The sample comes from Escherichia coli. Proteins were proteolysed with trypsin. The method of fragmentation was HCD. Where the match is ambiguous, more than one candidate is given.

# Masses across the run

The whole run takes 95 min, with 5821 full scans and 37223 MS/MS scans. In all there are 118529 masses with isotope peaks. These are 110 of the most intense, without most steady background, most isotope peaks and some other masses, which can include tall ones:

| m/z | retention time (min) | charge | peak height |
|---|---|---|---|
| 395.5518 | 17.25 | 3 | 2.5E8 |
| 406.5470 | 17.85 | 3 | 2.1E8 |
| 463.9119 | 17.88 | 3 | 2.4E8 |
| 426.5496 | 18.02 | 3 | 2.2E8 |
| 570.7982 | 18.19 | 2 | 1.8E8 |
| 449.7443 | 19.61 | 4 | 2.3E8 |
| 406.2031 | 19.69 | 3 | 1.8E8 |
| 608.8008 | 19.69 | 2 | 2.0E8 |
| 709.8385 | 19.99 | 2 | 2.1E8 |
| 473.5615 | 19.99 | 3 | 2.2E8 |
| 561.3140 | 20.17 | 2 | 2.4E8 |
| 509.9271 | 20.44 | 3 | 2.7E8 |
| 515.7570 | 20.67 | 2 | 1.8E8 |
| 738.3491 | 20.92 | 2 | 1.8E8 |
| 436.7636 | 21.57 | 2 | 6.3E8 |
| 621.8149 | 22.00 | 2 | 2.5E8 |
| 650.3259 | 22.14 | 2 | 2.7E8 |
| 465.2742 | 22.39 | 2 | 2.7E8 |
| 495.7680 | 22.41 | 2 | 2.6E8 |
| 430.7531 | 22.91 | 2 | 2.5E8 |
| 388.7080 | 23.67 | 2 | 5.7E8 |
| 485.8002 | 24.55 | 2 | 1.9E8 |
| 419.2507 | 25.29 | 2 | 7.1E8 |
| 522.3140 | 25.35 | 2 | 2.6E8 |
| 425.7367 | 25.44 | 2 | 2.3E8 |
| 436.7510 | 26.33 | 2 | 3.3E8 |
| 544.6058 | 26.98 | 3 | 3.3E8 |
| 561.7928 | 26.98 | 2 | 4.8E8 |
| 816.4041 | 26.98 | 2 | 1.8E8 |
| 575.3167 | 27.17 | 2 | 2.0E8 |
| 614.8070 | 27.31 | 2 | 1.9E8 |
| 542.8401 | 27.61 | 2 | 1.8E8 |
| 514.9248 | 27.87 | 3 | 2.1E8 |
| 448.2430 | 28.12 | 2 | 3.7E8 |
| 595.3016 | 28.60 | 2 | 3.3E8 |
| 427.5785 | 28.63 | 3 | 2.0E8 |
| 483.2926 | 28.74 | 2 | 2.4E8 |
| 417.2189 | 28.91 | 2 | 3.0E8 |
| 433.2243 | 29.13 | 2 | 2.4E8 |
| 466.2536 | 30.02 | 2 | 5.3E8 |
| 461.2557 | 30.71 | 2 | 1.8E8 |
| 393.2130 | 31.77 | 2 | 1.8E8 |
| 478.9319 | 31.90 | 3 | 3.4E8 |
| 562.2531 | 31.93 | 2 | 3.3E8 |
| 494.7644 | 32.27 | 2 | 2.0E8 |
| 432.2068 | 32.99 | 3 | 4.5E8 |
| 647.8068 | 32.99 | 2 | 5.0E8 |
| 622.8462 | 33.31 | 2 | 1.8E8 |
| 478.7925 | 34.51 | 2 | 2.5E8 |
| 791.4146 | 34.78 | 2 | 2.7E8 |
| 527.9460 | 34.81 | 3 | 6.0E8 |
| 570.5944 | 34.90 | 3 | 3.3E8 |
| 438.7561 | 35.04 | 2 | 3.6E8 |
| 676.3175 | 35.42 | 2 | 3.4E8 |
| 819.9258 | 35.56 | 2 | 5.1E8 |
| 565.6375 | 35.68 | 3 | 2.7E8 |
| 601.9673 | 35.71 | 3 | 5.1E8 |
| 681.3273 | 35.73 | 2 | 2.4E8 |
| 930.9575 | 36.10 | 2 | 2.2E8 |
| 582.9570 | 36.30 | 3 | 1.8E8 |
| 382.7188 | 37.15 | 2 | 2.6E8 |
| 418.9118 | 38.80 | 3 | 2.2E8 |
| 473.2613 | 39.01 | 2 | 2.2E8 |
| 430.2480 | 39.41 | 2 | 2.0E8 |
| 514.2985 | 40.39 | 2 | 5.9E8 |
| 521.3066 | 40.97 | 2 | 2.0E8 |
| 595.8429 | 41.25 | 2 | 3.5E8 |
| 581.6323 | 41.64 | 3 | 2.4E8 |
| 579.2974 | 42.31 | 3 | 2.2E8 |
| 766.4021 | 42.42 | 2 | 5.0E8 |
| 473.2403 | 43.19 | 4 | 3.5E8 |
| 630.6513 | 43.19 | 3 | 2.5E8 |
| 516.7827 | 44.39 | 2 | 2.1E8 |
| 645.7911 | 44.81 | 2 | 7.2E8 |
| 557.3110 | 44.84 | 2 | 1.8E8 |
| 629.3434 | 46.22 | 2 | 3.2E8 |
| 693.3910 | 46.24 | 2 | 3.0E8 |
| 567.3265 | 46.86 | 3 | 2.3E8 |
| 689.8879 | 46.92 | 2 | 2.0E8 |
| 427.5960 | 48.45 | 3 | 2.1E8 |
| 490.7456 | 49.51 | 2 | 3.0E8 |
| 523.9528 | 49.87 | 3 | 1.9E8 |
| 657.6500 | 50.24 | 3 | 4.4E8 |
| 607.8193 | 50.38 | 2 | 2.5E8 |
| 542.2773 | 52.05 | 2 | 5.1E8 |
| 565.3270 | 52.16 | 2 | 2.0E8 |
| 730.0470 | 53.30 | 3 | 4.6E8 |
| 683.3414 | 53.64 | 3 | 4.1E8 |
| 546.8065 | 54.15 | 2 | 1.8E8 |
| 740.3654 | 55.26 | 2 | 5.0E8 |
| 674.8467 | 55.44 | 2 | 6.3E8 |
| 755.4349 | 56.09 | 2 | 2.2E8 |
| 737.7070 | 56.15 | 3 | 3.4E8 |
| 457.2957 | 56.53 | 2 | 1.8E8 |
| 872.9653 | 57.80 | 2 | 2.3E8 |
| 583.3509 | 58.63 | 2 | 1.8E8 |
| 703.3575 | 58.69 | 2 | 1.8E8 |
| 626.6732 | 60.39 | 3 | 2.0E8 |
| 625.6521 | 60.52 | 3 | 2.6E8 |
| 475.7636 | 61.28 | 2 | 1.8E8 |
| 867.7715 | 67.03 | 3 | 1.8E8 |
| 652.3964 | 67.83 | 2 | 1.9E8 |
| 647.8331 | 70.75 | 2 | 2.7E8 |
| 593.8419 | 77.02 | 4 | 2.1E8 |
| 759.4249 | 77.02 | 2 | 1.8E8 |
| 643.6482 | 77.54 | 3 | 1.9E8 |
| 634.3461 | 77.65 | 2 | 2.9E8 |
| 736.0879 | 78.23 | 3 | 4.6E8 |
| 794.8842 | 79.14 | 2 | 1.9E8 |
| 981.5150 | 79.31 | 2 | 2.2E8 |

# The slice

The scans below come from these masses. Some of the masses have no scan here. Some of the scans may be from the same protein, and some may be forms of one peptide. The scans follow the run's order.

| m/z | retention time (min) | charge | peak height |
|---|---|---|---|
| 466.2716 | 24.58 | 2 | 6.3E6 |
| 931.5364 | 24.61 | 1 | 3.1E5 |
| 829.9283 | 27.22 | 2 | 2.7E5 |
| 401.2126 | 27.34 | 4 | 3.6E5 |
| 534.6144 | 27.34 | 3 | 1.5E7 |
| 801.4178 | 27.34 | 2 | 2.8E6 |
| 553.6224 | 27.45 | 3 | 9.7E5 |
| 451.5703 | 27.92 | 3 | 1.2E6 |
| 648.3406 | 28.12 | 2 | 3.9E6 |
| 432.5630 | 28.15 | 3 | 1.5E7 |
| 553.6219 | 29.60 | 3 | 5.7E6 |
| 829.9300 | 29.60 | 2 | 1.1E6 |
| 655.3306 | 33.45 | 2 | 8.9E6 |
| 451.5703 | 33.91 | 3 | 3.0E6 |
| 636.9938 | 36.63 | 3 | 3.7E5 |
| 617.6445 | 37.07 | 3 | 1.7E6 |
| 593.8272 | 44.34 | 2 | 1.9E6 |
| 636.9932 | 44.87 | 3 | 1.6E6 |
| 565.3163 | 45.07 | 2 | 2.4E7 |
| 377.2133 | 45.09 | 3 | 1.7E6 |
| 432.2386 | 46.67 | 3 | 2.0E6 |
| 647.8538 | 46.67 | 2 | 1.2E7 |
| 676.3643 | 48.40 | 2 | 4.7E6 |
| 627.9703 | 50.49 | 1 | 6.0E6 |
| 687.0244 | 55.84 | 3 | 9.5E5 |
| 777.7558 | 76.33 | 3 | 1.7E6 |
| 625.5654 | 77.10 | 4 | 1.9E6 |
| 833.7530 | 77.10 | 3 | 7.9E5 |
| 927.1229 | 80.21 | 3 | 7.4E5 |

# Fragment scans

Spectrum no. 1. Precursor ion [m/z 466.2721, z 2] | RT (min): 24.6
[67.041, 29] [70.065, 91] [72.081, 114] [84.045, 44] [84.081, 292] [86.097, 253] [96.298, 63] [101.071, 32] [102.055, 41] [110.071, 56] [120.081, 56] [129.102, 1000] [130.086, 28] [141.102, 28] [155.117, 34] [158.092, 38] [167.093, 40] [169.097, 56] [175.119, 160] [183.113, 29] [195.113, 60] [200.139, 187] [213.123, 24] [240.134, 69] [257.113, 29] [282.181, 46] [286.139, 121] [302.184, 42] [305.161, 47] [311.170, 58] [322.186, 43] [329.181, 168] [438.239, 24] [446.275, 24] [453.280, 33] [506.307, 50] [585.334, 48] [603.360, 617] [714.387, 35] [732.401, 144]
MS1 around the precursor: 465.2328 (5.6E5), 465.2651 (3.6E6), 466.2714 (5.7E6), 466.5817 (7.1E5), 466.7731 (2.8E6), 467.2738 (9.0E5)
Hits:
1. AKEPALFR, very strong, 99%
From: Ribonuclease R (rnr, P21499)
Assigned peaks: 603.36 -> y5+; 84.08 -> imm K-NH3; 86.10 -> imm L/I; 200.14 -> b2+; 329.18 -> b3+; 175.12 -> y1+; 732.40 -> y6+; 70.07 -> imm P; 240.13 -> b5-H2O++; 311.17 -> b3-H2O+; 120.08 -> imm F; 169.10 -> internal-PA; 506.31 -> y4+; 305.16 -> y2-NH3+; 282.18 -> internal-PAL; 84.05 -> imm E-H2O; 322.19 -> y2+; 302.18 -> y5++; 102.06 -> imm E; 158.09 -> y1-NH3+; 714.39 -> y6-H2O+; 183.11 -> b2-NH3+; 141.10 -> internal-PA-CO

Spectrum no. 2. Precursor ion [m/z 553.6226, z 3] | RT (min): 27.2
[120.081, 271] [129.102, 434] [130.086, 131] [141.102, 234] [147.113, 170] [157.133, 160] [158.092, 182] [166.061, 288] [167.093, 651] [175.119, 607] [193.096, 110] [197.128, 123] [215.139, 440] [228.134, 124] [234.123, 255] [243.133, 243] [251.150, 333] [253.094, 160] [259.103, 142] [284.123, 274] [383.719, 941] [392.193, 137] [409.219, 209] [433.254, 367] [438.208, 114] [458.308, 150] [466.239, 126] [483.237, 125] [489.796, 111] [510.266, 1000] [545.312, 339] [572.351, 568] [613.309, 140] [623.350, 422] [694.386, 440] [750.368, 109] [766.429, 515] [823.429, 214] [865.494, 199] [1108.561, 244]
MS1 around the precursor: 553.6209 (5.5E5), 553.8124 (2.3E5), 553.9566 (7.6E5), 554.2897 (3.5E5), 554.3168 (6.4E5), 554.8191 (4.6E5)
Hits:
1. IHDK(+57.02)PSTEAITSFR, weak, 45%
2. IHD(+57.02)KPSTEAITSFR, very weak, 20%
The fragments leave the site open.
From: Ribonuclease R (rnr, P21499), if the peptide is right
Assigned peaks for the first candidate: 510.27 -> y4+; 175.12 -> y1+; 694.39 -> y6+; 623.35 -> y5+; 251.15 -> b2+; 120.08 -> imm F; 1108.56 -> y10+; 823.43 -> y7+; 409.22 -> y3+; 158.09 -> y1-NH3+; 392.19 -> y3-NH3+; 483.24 -> b8++; 438.21 -> internal-HDK(+57.02)

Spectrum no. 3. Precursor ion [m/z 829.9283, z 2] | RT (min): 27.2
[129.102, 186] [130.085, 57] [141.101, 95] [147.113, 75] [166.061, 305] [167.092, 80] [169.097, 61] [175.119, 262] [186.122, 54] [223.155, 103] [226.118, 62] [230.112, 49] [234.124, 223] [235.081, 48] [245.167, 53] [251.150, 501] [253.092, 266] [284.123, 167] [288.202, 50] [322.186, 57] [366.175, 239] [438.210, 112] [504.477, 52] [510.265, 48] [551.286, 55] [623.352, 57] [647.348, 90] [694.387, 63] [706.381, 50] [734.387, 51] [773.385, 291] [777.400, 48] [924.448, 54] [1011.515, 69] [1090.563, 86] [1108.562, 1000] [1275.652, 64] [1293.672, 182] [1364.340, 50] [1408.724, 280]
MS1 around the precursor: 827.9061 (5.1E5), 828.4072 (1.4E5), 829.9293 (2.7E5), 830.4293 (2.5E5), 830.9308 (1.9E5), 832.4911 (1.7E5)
Hits:
1. IHDK(+57.02)PSTEAITSFR, strong, 90%
From: Ribonuclease R (rnr, P21499)
Assigned peaks: 1108.56 -> y10+; 251.15 -> b2+; 773.39 -> y13++; 1408.72 -> y12+; 253.09 -> internal-HD; 175.12 -> y1+; 366.18 -> b3+; 1293.67 -> y11+; 438.21 -> internal-HDK(+57.02); 223.16 -> a2+; 647.35 -> y11++; 1090.56 -> y10-H2O+; 1011.52 -> y9+; 1275.65 -> y11-H2O+; 694.39 -> y6+; 322.19 -> y2+; 623.35 -> y5+; 551.29 -> b4+; 510.27 -> y4+

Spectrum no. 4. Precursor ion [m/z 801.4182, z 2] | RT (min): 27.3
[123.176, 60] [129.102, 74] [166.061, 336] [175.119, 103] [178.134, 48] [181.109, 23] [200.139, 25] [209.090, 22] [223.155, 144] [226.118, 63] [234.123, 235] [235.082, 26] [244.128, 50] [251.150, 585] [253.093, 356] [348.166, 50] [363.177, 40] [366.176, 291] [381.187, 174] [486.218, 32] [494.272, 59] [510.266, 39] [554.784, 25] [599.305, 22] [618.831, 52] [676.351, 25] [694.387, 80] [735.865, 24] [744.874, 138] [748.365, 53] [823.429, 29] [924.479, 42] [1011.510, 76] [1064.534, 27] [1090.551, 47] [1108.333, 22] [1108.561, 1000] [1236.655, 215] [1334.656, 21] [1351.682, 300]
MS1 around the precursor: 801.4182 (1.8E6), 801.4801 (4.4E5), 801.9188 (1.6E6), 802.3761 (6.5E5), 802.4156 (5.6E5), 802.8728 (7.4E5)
Compared with scan 3, the neutral mass is about 57.02 Da lighter. Shared peaks include scan 3's b2+, b3+, y1+, y4+, y6+, y9+ and y10+. Shifted by that mass, divided by the ion's charge: scan 3's b4+ to 494.27, y11+ to 1236.66, y11++ to 618.83, y12+ to 1351.68, y13++ to 744.87.
Hits:
1. IHDKPSTEAITSFR, very strong, 99%
From: Ribonuclease R (rnr, P21499)
Assigned peaks: 1108.56 -> y10+; 251.15 -> b2+; 253.09 -> internal-HD; 1351.68 -> y12+; 366.18 -> b3+; 1236.66 -> y11+; 381.19 -> internal-HDK; 223.16 -> a2+; 744.87 -> y13++; 175.12 -> y1+; 694.39 -> y6+; 1011.51 -> y9+; 494.27 -> b4+; 618.83 -> y11++; 244.13 -> internal-DK; 348.17 -> b3-H2O+; 1090.55 -> y10-H2O+; 924.48 -> y8+; 510.27 -> y4+; 486.22 -> internal-PSTEA; 823.43 -> y7+; 676.35 -> y12++; 554.78 -> y10++; 735.87 -> y13-H2O++; 599.31 -> internal-PSTEAI; 1334.66 -> y12-NH3+

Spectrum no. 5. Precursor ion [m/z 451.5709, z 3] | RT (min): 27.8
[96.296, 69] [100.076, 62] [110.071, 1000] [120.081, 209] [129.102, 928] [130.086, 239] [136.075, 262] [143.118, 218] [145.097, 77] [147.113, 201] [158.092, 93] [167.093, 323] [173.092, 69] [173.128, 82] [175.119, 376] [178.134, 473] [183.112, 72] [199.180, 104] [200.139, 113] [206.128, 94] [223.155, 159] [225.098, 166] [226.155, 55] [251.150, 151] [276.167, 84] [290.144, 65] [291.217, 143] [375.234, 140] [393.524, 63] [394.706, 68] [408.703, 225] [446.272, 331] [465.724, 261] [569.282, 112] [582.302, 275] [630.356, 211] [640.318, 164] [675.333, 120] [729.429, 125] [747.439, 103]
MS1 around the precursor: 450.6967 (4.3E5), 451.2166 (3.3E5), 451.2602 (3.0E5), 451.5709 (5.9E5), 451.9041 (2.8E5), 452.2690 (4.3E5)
Hits:
1. HLEELH(+57.02)NLYK, very weak, 30%
From: Ribonuclease R (rnr, P21499), if the peptide is right
Assigned peaks: 110.07 -> imm H; 129.10 -> y1-H2O+; 136.08 -> imm Y; 465.72 -> b7++; 130.09 -> y1-NH3+; 408.70 -> b6++; 147.11 -> y1+; 223.16 -> a2+; 251.15 -> b2+

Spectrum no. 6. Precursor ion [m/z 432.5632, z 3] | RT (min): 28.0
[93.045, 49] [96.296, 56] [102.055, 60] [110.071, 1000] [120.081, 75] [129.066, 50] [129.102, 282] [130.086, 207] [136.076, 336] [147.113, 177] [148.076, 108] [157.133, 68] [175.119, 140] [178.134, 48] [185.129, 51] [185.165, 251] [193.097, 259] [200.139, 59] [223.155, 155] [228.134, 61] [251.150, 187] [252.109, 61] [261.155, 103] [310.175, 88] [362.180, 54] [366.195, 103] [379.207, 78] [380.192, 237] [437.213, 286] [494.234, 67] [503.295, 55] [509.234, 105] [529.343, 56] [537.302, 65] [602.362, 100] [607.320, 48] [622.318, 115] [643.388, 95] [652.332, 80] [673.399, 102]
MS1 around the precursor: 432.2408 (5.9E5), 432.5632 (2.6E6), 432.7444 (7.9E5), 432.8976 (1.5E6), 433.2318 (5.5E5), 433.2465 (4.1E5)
Hits:
1. HLEELHNLYK, very strong, 99%
From: Ribonuclease R (rnr, P21499)
Assigned peaks: 110.07 -> imm H; 136.08 -> imm Y; 437.21 -> b7++; 129.10 -> y1-H2O+; 380.19 -> b3+; 130.09 -> y1-NH3+; 251.15 -> b2+; 147.11 -> y1+; 223.16 -> a2+; 622.32 -> b5+; 509.23 -> b4+; 310.18 -> y2+; 494.23 -> internal-ELHN; 537.30 -> y4+; 252.11 -> internal-HN; 228.13 -> internal-NL; 102.06 -> imm E; 200.14 -> internal-NL-CO; 362.18 -> b3-H2O+

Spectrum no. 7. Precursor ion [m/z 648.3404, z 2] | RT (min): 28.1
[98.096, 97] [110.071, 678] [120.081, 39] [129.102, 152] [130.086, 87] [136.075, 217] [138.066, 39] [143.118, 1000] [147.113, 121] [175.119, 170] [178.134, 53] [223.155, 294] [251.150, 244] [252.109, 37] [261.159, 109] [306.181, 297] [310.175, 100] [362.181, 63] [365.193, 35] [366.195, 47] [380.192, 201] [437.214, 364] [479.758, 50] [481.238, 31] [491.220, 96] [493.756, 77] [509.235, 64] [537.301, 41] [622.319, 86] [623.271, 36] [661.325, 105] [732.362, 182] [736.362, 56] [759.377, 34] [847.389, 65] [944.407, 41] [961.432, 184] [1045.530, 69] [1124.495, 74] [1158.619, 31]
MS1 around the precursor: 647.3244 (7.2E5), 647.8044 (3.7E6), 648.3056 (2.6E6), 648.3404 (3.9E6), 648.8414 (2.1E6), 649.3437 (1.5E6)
The same neutral mass as scan 6, in a different charge state and at about the same time. Recurring here: that scan's b2+, b3+, b4+, b5+, b7++, y1+, y2+ and y4+.
Hits:
1. HLEELHNLYK, very strong, 99%
From: Ribonuclease R (rnr, P21499)
Assigned peaks: 110.07 -> imm H; 437.21 -> b7++; 223.16 -> a2+; 251.15 -> b2+; 136.08 -> imm Y; 380.19 -> b3+; 129.10 -> y1-H2O+; 147.11 -> y1+; 310.18 -> y2+; 491.22 -> b4-H2O+; 130.09 -> y1-NH3+; 622.32 -> b5+; 493.76 -> b8++; 1045.53 -> y8+; 509.24 -> b4+; 362.18 -> b3-H2O+; 537.30 -> y4+; 252.11 -> internal-HN; 365.19 -> internal-LHN; 759.38 -> b6+; 1158.62 -> y9+; 481.24 -> a4+

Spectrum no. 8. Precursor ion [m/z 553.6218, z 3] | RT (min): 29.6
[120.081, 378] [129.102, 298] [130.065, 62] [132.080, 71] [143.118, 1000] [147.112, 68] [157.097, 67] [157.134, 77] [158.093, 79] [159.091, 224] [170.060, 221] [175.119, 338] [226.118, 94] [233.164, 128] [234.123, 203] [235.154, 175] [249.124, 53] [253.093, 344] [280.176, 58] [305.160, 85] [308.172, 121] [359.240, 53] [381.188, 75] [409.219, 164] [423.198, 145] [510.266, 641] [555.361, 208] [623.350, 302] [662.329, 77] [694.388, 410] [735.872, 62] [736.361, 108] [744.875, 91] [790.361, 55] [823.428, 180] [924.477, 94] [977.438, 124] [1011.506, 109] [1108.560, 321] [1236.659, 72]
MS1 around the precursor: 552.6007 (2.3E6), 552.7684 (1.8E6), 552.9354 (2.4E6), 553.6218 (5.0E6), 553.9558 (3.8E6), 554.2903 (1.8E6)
The same neutral mass as scan 3, at another charge, but 2 min later. A modification may sit on another residue here, which would move the fragments between the two sites. Recurring here: that scan's y1+, y4+, y5+, y6+, y9+ and y10+.
Hits:
1. (+57.02)-IHDKPSTEAITSFR, strong, 85%
From: Ribonuclease R (rnr, P21499)
Assigned peaks: 143.12 -> a1+; 510.27 -> y4+; 694.39 -> y6+; 120.08 -> imm F; 253.09 -> internal-HD; 175.12 -> y1+; 1108.56 -> y10+; 623.35 -> y5+; 823.43 -> y7+; 409.22 -> y3+; 423.20 -> b3+; 308.17 -> b2+; 1011.51 -> y9+; 736.36 -> y13-NH3++; 924.48 -> y8+; 744.88 -> y13++; 305.16 -> y2-NH3+; 158.09 -> y1-NH3+; 381.19 -> internal-HDK; 1236.66 -> y11+; 735.87 -> y13-H2O++; 280.18 -> a2+

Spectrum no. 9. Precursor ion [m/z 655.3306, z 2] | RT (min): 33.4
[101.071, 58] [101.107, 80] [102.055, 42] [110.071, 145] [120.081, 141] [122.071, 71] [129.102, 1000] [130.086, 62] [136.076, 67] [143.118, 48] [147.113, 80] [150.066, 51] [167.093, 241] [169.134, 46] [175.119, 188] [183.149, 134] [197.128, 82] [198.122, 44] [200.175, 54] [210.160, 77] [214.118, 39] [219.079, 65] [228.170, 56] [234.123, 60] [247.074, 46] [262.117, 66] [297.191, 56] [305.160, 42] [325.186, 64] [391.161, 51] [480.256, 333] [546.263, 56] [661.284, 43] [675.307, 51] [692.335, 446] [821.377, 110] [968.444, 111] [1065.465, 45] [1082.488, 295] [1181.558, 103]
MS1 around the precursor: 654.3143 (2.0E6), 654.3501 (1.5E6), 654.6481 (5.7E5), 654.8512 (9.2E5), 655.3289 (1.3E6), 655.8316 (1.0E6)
Hits:
1. KVNFEPDSAFR, very strong, 99%
From: Ribonuclease R (rnr, P21499)
Assigned peaks: 692.34 -> y6+; 480.26 -> y4+; 1082.49 -> y9+; 175.12 -> y1+; 120.08 -> imm F; 968.44 -> y8+; 821.38 -> y7+; 1181.56 -> y10+; 101.11 -> a1+; 210.16 -> b2-H2O+; 262.12 -> internal-NF; 325.19 -> b3-NH3+; 234.12 -> internal-NF-CO; 228.17 -> b2+; 200.18 -> a2+; 675.31 -> y6-NH3+; 391.16 -> internal-NFE; 1065.47 -> y9-NH3+; 305.16 -> y2-NH3+; 102.06 -> imm E; 214.12 -> internal-VN

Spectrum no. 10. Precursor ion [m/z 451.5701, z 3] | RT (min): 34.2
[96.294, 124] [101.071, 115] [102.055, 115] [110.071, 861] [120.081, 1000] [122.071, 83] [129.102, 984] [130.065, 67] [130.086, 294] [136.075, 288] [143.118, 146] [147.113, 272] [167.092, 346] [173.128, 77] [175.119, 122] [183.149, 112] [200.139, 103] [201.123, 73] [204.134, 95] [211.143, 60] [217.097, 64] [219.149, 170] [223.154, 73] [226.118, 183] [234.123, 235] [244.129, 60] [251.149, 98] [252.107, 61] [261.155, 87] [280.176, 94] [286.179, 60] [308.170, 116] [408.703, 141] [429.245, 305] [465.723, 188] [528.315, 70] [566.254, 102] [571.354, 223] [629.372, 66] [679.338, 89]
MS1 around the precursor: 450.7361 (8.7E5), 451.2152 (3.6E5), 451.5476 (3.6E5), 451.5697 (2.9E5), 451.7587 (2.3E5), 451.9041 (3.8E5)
Hits:
1. (+57.02)-HLEELHNLYK, very weak, 35%
2. H(+57.02)LEELHNLYK, very weak, 20%
3. HLEE(+57.02)LHNLYK, very weak, 10%
4. HLE(+57.02)ELHNLYK, very weak, 5%
The fragments leave the site open.
From: Ribonuclease R (rnr, P21499), if the peptide is right
Assigned peaks for the first candidate: 129.10 -> y1-H2O+; 110.07 -> imm H; 167.09 -> a1+; 130.09 -> y1-NH3+; 136.08 -> imm Y; 147.11 -> y1+; 465.72 -> b7++; 408.70 -> b6++; 308.17 -> b2+; 102.06 -> imm E; 566.25 -> b4+; 280.18 -> a2+; 679.34 -> b5+

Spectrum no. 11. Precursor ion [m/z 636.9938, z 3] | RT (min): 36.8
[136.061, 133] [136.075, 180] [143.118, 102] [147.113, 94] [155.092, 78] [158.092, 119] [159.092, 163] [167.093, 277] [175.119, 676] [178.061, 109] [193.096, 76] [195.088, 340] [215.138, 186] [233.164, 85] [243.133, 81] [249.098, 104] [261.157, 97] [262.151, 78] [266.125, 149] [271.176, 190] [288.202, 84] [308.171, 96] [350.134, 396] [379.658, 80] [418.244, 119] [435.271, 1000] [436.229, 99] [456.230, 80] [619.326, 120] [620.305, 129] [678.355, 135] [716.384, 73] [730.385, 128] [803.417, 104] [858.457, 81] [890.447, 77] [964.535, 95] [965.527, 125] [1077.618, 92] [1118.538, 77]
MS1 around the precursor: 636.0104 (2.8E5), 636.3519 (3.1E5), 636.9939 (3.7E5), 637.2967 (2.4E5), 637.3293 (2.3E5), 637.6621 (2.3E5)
Hits:
1. HQVALEINNSSFLH(+57.02)SR, strong, 90%
From: Probable phosphatase YcdX (ycdX, Q8X9J6)
Assigned peaks: 175.12 -> y1+; 266.13 -> b2+; 678.36 -> b6+; 158.09 -> y1-NH3+; 803.42 -> y6+; 249.10 -> b2-NH3+; 436.23 -> b4+; 456.23 -> y3+; 262.15 -> y2+; 890.45 -> y7+; 1118.54 -> y9+; 716.38 -> y5+

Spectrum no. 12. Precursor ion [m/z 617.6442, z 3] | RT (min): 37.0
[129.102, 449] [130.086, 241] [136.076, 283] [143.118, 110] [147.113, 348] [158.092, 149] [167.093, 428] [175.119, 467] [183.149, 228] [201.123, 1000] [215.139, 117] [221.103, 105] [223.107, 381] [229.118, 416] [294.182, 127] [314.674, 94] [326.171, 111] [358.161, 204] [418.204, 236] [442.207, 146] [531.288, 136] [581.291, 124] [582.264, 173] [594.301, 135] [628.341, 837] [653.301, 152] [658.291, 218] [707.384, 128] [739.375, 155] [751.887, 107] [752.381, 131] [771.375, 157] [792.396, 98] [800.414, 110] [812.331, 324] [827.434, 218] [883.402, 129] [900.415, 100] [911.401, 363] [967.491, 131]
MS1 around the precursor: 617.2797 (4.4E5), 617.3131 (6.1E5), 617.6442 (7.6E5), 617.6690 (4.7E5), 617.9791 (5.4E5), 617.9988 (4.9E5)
Hits:
1. TC(+57.02)IHGDQVLAQPLGADR, strong, 90%
From: Ribonuclease R (rnr, P21499)
Assigned peaks: 628.34 -> y6+; 175.12 -> y1+; 911.40 -> b8+; 812.33 -> b7+; 418.20 -> y4+; 827.43 -> y8+; 739.38 -> y7-NH3+; 158.09 -> y1-NH3+; 531.29 -> y5+; 883.40 -> a8+; 314.67 -> y6++

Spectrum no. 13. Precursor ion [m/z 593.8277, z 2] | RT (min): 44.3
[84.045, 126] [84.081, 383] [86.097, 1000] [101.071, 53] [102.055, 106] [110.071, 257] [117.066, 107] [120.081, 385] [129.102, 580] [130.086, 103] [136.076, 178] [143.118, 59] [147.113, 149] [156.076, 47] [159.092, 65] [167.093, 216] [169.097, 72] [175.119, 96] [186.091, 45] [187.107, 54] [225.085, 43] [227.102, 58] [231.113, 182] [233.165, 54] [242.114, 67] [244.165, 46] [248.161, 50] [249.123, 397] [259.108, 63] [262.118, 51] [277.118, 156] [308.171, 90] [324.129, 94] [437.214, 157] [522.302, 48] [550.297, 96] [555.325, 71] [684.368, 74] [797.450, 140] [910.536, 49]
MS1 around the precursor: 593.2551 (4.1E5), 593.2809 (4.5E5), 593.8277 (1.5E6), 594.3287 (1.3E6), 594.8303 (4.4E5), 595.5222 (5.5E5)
Hits:
1. EFILEH(+57.02)LTK, moderate, 75%
From: Ribonuclease R (rnr, P21499), if the peptide is right
Assigned peaks: 86.10 -> imm L/I; 129.10 -> y1-H2O+; 249.12 -> a2+; 120.08 -> imm F; 84.08 -> imm K-NH3; 110.07 -> imm H; 437.21 -> internal-LEH(+57.02); 277.12 -> b2+; 147.11 -> y1+; 797.45 -> y6+; 84.05 -> imm E-H2O; 102.06 -> a1+; 130.09 -> y1-NH3+; 550.30 -> internal-ILEH(+57.02); 324.13 -> internal-EH(+57.02); 308.17 -> internal-H(+57.02)L; 684.37 -> y5+; 555.33 -> y4+; 259.11 -> b2-H2O+; 248.16 -> y2+; 910.54 -> y7+

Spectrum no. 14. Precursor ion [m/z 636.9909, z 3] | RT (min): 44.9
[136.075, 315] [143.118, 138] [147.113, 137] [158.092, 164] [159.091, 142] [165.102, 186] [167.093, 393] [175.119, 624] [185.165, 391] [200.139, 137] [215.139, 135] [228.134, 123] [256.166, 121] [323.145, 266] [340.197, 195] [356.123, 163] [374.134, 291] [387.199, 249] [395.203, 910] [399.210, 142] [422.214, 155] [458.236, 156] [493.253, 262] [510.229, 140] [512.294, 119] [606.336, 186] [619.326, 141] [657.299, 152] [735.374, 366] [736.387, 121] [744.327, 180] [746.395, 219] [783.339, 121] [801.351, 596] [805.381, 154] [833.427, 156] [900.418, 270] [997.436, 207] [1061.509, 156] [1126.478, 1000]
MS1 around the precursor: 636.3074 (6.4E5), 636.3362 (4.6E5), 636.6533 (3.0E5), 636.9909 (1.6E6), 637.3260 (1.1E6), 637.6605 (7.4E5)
Hits:
1. (+57.02)-HQVALEINNSSFLHSR, very weak, 25%
2. H(+57.02)QVALEINNSSFLHSR, very weak, 10%
The fragments leave the site open.
From: Probable phosphatase YcdX (ycdX, Q8X9J6), if the peptide is right
Assigned peaks for the first candidate: 175.12 -> y1+; 167.09 -> a1+; 735.37 -> b6+; 323.15 -> b2+; 493.25 -> b4+; 746.40 -> y6+; 606.34 -> b5+; 158.09 -> y1-NH3+; 833.43 -> y7+; 1061.51 -> y9+; 422.21 -> b3+; 399.21 -> y3+; 512.29 -> y4+

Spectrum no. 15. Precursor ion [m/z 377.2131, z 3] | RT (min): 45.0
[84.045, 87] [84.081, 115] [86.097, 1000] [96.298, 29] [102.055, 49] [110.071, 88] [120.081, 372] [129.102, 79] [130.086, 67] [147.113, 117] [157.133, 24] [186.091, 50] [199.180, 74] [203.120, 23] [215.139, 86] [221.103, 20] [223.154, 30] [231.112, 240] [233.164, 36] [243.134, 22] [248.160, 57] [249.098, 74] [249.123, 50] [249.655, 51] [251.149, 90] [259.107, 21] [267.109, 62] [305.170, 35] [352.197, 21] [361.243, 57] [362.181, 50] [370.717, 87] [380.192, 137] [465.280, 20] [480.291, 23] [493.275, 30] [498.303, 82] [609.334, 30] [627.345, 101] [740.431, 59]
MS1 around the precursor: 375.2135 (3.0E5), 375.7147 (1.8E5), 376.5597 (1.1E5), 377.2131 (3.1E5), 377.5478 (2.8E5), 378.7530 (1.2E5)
Hits:
1. EFILEHLTK, very strong, 99%
From: Ribonuclease R (rnr, P21499)
Assigned peaks: 86.10 -> imm L/I; 120.08 -> imm F; 380.19 -> internal-LEH; 147.11 -> y1+; 84.08 -> imm K-NH3; 627.35 -> y5+; 251.15 -> internal-HL; 110.07 -> imm H; 370.72 -> y6++; 84.05 -> imm E-H2O; 215.14 -> internal-LT; 498.30 -> y4+; 129.10 -> y1-H2O+; 249.10 -> internal-EH-H2O; 130.09 -> y1-NH3+; 267.11 -> internal-EH; 740.43 -> y6+; 361.24 -> y3+; 248.16 -> y2+; 249.66 -> y4++; 362.18 -> internal-LEH-H2O; 249.12 -> a2+; 102.06 -> a1+; 305.17 -> y5-H2O++; 493.28 -> internal-ILEH; 223.15 -> internal-HL-CO; 609.33 -> y5-H2O+; 480.29 -> y4-H2O+; 243.13 -> internal-LE; 352.20 -> internal-HLT; 259.11 -> b2-H2O+

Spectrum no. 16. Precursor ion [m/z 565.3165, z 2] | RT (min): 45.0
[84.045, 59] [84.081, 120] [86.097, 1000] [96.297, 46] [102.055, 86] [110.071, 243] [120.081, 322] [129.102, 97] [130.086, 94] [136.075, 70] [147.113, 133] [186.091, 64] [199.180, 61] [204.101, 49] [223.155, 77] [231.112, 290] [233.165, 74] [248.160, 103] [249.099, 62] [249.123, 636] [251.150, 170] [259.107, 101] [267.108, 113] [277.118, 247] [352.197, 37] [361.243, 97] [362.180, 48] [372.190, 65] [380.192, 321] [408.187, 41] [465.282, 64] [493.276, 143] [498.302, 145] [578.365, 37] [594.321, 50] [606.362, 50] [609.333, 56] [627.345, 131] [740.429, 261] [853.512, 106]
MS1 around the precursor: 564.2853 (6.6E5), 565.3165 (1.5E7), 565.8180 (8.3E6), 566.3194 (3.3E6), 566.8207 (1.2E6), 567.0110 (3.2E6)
The same neutral mass as scan 15, at another charge and at about the same time. Shared peaks include that scan's y1+, y2+, y3+, y4+, y5+ and y6+.
Hits:
1. EFILEHLTK, very strong, 99%
From: Ribonuclease R (rnr, P21499)
Assigned peaks: 86.10 -> imm L/I; 249.12 -> a2+; 120.08 -> imm F; 380.19 -> internal-LEH; 740.43 -> y6+; 277.12 -> b2+; 110.07 -> imm H; 251.15 -> internal-HL; 498.30 -> y4+; 493.28 -> internal-ILEH; 147.11 -> y1+; 627.35 -> y5+; 84.08 -> imm K-NH3; 267.11 -> internal-EH; 853.51 -> y7+; 248.16 -> y2+; 259.11 -> b2-H2O+; 361.24 -> y3+; 129.10 -> y1-H2O+; 130.09 -> y1-NH3+; 102.06 -> a1+; 223.16 -> internal-HL-CO; 372.19 -> b3-H2O+; 249.10 -> internal-EH-H2O; 84.05 -> imm E-H2O; 609.33 -> y5-H2O+; 362.18 -> internal-LEH-H2O; 352.20 -> internal-HLT

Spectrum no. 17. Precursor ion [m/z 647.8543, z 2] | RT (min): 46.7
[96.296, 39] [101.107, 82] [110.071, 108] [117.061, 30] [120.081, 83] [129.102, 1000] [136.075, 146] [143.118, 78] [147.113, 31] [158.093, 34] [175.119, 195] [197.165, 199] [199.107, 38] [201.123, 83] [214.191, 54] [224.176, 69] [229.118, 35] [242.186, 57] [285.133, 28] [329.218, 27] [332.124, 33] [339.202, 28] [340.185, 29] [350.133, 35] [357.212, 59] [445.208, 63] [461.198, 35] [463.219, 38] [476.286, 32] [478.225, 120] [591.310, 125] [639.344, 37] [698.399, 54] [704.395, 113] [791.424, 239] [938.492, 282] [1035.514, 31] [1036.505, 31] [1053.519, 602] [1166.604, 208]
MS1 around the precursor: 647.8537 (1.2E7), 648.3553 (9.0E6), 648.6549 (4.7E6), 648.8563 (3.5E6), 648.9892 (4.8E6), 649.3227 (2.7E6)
Hits:
1. KIDFSLISSER, very strong, 99%
From: Ribonuclease R (rnr, P21499)
Assigned peaks: 1053.52 -> y9+; 938.49 -> y8+; 791.42 -> y7+; 1166.60 -> y10+; 175.12 -> y1+; 591.31 -> b5+; 478.23 -> y4+; 704.40 -> b6+; 120.08 -> imm F; 201.12 -> internal-SL; 101.11 -> a1+; 224.18 -> b2-H2O+; 357.21 -> b3+; 242.19 -> b2+; 214.19 -> a2+; 463.22 -> internal-IDFS; 639.34 -> parent-NH3++; 350.13 -> internal-DFS; 461.20 -> y4-NH3+; 229.12 -> internal-ID; 158.09 -> y1-NH3+; 332.12 -> internal-DFS-H2O; 1035.51 -> y9-H2O+; 340.19 -> b3-NH3+; 339.20 -> b3-H2O+; 329.22 -> a3+

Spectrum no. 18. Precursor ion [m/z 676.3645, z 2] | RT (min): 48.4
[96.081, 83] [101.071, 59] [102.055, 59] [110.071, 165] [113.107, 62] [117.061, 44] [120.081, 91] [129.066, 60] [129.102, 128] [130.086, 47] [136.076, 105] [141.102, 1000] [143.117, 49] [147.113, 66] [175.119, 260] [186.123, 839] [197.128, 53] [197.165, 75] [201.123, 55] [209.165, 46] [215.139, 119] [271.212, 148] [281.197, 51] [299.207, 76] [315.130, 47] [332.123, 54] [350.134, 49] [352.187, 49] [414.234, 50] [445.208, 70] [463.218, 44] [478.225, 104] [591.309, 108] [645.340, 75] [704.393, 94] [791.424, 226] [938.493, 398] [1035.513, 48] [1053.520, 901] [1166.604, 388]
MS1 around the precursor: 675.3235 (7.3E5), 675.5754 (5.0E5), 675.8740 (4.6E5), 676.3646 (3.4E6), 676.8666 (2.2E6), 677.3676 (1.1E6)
Compared with scan 17, the neutral mass is about 57.02 Da heavier. The peaks in common include scan 17's y1+, y4+, y7+, y8+, y9+ and y10+. Moved by the same mass: that scan's b2+ to 299.21, b3+ to 414.23.
Hits:
1. (+57.02)-KIDFSLISSER, moderate, 70%
2. K(+57.02)IDFSLISSER, very weak, 20%
The fragments leave the site open.
From: Ribonuclease R (rnr, P21499)
Assigned peaks for the first candidate: 1053.52 -> y9+; 186.12 -> b1+; 938.49 -> y8+; 1166.60 -> y10+; 175.12 -> y1+; 791.42 -> y7+; 271.21 -> a2+; 591.31 -> y5+; 478.23 -> y4+; 704.39 -> y6+; 120.08 -> imm F; 299.21 -> b2+; 102.06 -> imm E; 201.12 -> internal-SL; 332.12 -> internal-DFS-H2O; 281.20 -> b2-H2O+; 414.23 -> b3+; 350.13 -> internal-DFS; 1035.51 -> y9-H2O+; 463.22 -> internal-IDFS

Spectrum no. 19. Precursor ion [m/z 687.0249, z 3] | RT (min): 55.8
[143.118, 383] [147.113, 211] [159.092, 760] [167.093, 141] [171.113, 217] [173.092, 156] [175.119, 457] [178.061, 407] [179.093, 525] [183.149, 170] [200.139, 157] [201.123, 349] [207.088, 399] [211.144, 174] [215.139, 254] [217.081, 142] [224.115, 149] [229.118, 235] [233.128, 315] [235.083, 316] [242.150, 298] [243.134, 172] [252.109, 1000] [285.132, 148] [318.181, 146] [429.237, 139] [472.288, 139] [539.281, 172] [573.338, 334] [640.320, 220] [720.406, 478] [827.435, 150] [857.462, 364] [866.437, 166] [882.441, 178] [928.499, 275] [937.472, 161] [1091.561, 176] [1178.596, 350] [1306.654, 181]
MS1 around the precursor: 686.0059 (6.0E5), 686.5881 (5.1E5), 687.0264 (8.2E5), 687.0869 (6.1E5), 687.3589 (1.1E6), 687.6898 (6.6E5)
Hits:
1. GH(+57.02)FGLALQSYAHFTSPIR, weak, 40%
2. (+57.02)-GHFGLALQSYAHFTSPIR, very weak, 30%
The fragments leave the site open.
From: Ribonuclease R (rnr, P21499), if the peptide is right
Assigned peaks for the first candidate: 252.11 -> b2+; 720.41 -> y6+; 175.12 -> y1+; 857.46 -> y7+; 1178.60 -> y10+; 573.34 -> y5+; 242.15 -> internal-GLA; 928.50 -> y8+; 640.32 -> b6+; 1306.65 -> y11+; 1091.56 -> y9+; 224.12 -> a2+; 318.18 -> internal-FGL; 472.29 -> y4+; 429.24 -> y7++

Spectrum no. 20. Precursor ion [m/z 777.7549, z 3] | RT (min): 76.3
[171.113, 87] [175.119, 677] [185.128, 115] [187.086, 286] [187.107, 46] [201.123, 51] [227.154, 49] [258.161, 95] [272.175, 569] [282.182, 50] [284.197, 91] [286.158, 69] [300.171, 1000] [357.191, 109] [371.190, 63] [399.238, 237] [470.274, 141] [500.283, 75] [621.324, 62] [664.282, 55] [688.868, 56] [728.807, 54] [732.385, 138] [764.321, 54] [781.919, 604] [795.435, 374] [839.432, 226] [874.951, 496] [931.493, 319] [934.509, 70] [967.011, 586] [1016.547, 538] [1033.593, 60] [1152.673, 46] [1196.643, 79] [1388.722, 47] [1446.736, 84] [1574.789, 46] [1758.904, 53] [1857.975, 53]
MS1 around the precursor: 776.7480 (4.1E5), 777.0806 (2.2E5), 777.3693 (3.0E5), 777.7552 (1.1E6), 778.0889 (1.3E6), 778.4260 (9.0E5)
Hits:
1. LWVAIADVSYYVRPPTPLDR, very strong, 99%
From: a variant or close relative of Ribonuclease R (rnr, P21499)
Assigned peaks: 300.17 -> b2+; 175.12 -> y1+; 781.92 -> y13++; 967.01 -> y17++; 272.18 -> a2+; 1016.55 -> y18++; 874.95 -> y15++; 795.44 -> y7+; 931.49 -> y16++; 399.24 -> b3+; 839.43 -> y14++; 470.27 -> b4+; 732.39 -> y12++; 185.13 -> internal-AI; 357.19 -> internal-WVA; 284.20 -> internal-VAI; 171.11 -> internal-VA; 1446.74 -> y12-NH3+; 1196.64 -> y10-NH3+; 500.28 -> y4+; 934.51 -> y8-NH3+; 371.19 -> internal-AIAD; 621.32 -> internal-PPTPLD; 688.87 -> y11++; 187.11 -> internal-VS

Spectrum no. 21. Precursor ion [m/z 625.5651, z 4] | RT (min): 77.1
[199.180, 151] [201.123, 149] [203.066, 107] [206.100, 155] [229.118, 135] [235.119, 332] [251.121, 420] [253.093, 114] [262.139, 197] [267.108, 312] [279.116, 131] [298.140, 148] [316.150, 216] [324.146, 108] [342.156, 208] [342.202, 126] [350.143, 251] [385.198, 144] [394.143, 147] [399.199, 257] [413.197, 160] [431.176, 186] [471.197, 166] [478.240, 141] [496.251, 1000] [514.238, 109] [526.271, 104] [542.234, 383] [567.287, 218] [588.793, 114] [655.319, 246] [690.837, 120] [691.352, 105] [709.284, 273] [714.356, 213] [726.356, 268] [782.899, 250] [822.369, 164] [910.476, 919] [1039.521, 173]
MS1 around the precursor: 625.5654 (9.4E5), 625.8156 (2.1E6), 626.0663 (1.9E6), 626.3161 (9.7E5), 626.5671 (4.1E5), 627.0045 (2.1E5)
Hits:
1. MFDSLDLIIAGFHEPVFAPHDK, very strong, 99%
From: Probable phosphatase YcdX (ycdX, Q8X9J6)
Assigned peaks: 496.25 -> y4+; 910.48 -> y8+; 251.12 -> a2+; 235.12 -> internal-PH; 267.11 -> internal-HE; 709.28 -> b6+; 726.36 -> y13++; 399.20 -> y3+; 350.14 -> internal-PHD; 782.90 -> y14++; 567.29 -> y5+; 316.15 -> internal-DSL; 714.36 -> y6+; 342.16 -> internal-GFH; 262.14 -> y2+; 431.18 -> internal-DSLD; 1039.52 -> y9+; 471.20 -> internal-GFHE; 822.37 -> b7+; 201.12 -> internal-SL; 298.14 -> internal-DSL-H2O; 394.14 -> b3+; 478.24 -> y4-H2O+; 229.12 -> internal-LD; 279.12 -> b2+; 342.20 -> internal-LDL; 690.84 -> y12++; 588.79 -> y10++; 253.09 -> internal-HD; 203.07 -> internal-DS

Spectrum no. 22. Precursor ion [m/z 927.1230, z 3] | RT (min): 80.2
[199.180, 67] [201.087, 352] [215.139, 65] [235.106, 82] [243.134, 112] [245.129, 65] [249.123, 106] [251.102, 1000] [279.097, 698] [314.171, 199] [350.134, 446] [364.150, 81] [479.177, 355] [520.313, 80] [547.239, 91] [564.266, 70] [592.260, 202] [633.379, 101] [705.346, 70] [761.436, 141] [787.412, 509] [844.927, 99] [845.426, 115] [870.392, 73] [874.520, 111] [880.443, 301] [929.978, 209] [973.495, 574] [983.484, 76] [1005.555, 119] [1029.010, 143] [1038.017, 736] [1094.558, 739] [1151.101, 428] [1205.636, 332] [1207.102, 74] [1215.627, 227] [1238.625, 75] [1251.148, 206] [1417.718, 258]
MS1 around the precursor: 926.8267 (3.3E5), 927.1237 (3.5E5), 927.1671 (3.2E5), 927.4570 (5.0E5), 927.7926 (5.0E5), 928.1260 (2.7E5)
Hits:
1. DYAELLESVADRPDAEMLQTMLLR, very strong, 99%
From: Ribonuclease R (rnr, P21499)
Assigned peaks: 251.10 -> a2+; 1094.56 -> y19++; 1038.02 -> y18++; 279.10 -> b2+; 973.50 -> y17++; 787.41 -> y13++; 350.13 -> b3+; 1151.10 -> y20++; 479.18 -> b4+; 201.09 -> internal-AE; 1205.64 -> y10+; 880.44 -> y15++; 1417.72 -> y12+; 1215.63 -> y21++; 929.98 -> y16++; 1251.15 -> y22++; 592.26 -> b5+; 314.17 -> internal-AEL; 1029.01 -> y18-H2O++; 761.44 -> y6+; 1005.56 -> y8+; 845.43 -> y14++ 13C; 243.13 -> internal-EL; 874.52 -> y7+; 633.38 -> y5+; 844.93 -> y14++; 235.11 -> internal-YA; 364.15 -> internal-YAE; 1207.10 -> y21-NH3++; 705.35 -> b6+; 564.27 -> a5+; 215.14 -> internal-EL-CO

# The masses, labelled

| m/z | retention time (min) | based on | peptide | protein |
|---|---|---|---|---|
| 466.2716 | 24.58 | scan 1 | AKEPALFR | rnr |
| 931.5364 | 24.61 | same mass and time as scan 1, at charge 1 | AKEPALFR | rnr |
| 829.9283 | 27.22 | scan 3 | IHDK(+57.02)PSTEAITSFR | rnr |
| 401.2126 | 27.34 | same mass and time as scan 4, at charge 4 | IHDKPSTEAITSFR | rnr |
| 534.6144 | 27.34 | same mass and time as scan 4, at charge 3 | IHDKPSTEAITSFR | rnr |
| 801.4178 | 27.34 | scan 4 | IHDKPSTEAITSFR | rnr |
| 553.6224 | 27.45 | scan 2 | IHDK(+57.02)PSTEAITSFR (only a guess) | rnr, if the peptide is right |
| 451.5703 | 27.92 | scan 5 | HLEELH(+57.02)NLYK (only a guess) | rnr, if the peptide is right |
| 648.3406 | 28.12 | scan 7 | HLEELHNLYK | rnr |
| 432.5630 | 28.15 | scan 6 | HLEELHNLYK | rnr |
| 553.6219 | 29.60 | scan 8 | (+57.02)-IHDKPSTEAITSFR | rnr |
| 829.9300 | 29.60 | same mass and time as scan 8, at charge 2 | (+57.02)-IHDKPSTEAITSFR | rnr |
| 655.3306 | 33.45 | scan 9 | KVNFEPDSAFR | rnr |
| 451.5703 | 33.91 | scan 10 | (+57.02)-HLEELHNLYK (only a guess) | rnr, if the peptide is right |
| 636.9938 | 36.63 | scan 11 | HQVALEINNSSFLH(+57.02)SR | ycdX |
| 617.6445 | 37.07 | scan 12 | TC(+57.02)IHGDQVLAQPLGADR | rnr |
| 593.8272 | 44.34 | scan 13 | EFILEH(+57.02)LTK (uncertain) | rnr, if the peptide is right |
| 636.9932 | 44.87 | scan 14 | (+57.02)-HQVALEINNSSFLHSR (only a guess) | ycdX, if the peptide is right |
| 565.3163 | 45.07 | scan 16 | EFILEHLTK | rnr |
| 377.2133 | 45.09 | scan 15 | EFILEHLTK | rnr |
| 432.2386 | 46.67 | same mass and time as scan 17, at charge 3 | KIDFSLISSER | rnr |
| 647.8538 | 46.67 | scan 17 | KIDFSLISSER | rnr |
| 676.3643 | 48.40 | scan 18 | (+57.02)-KIDFSLISSER (site uncertain) | rnr |
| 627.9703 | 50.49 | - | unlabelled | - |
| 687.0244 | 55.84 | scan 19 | GH(+57.02)FGLALQSYAHFTSPIR (only a guess) | rnr, if the peptide is right |
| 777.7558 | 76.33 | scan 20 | LWVAIADVSYYVRPPTPLDR | a variant or close relative of rnr |
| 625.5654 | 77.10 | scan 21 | MFDSLDLIIAGFHEPVFAPHDK | ycdX |
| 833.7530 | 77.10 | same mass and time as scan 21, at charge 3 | MFDSLDLIIAGFHEPVFAPHDK | ycdX |
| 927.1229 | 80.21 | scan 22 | DYAELLESVADRPDAEMLQTMLLR | rnr |

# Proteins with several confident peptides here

- Scans 1, 3, 4, 6, 7, 8, 9, 12, 15, 16, 17, 18, 20 and 22: 9 peptides of Ribonuclease R (rnr, P21499) or of its close relatives. Scans 2, 5, 10, 13 and 19 may belong here too.
- Scans 11 and 21: 2 peptides of Probable phosphatase YcdX (ycdX, Q8X9J6). These scans cover residues 89-110 and 151-166 of its 245 residues. Scan 14 may belong here too.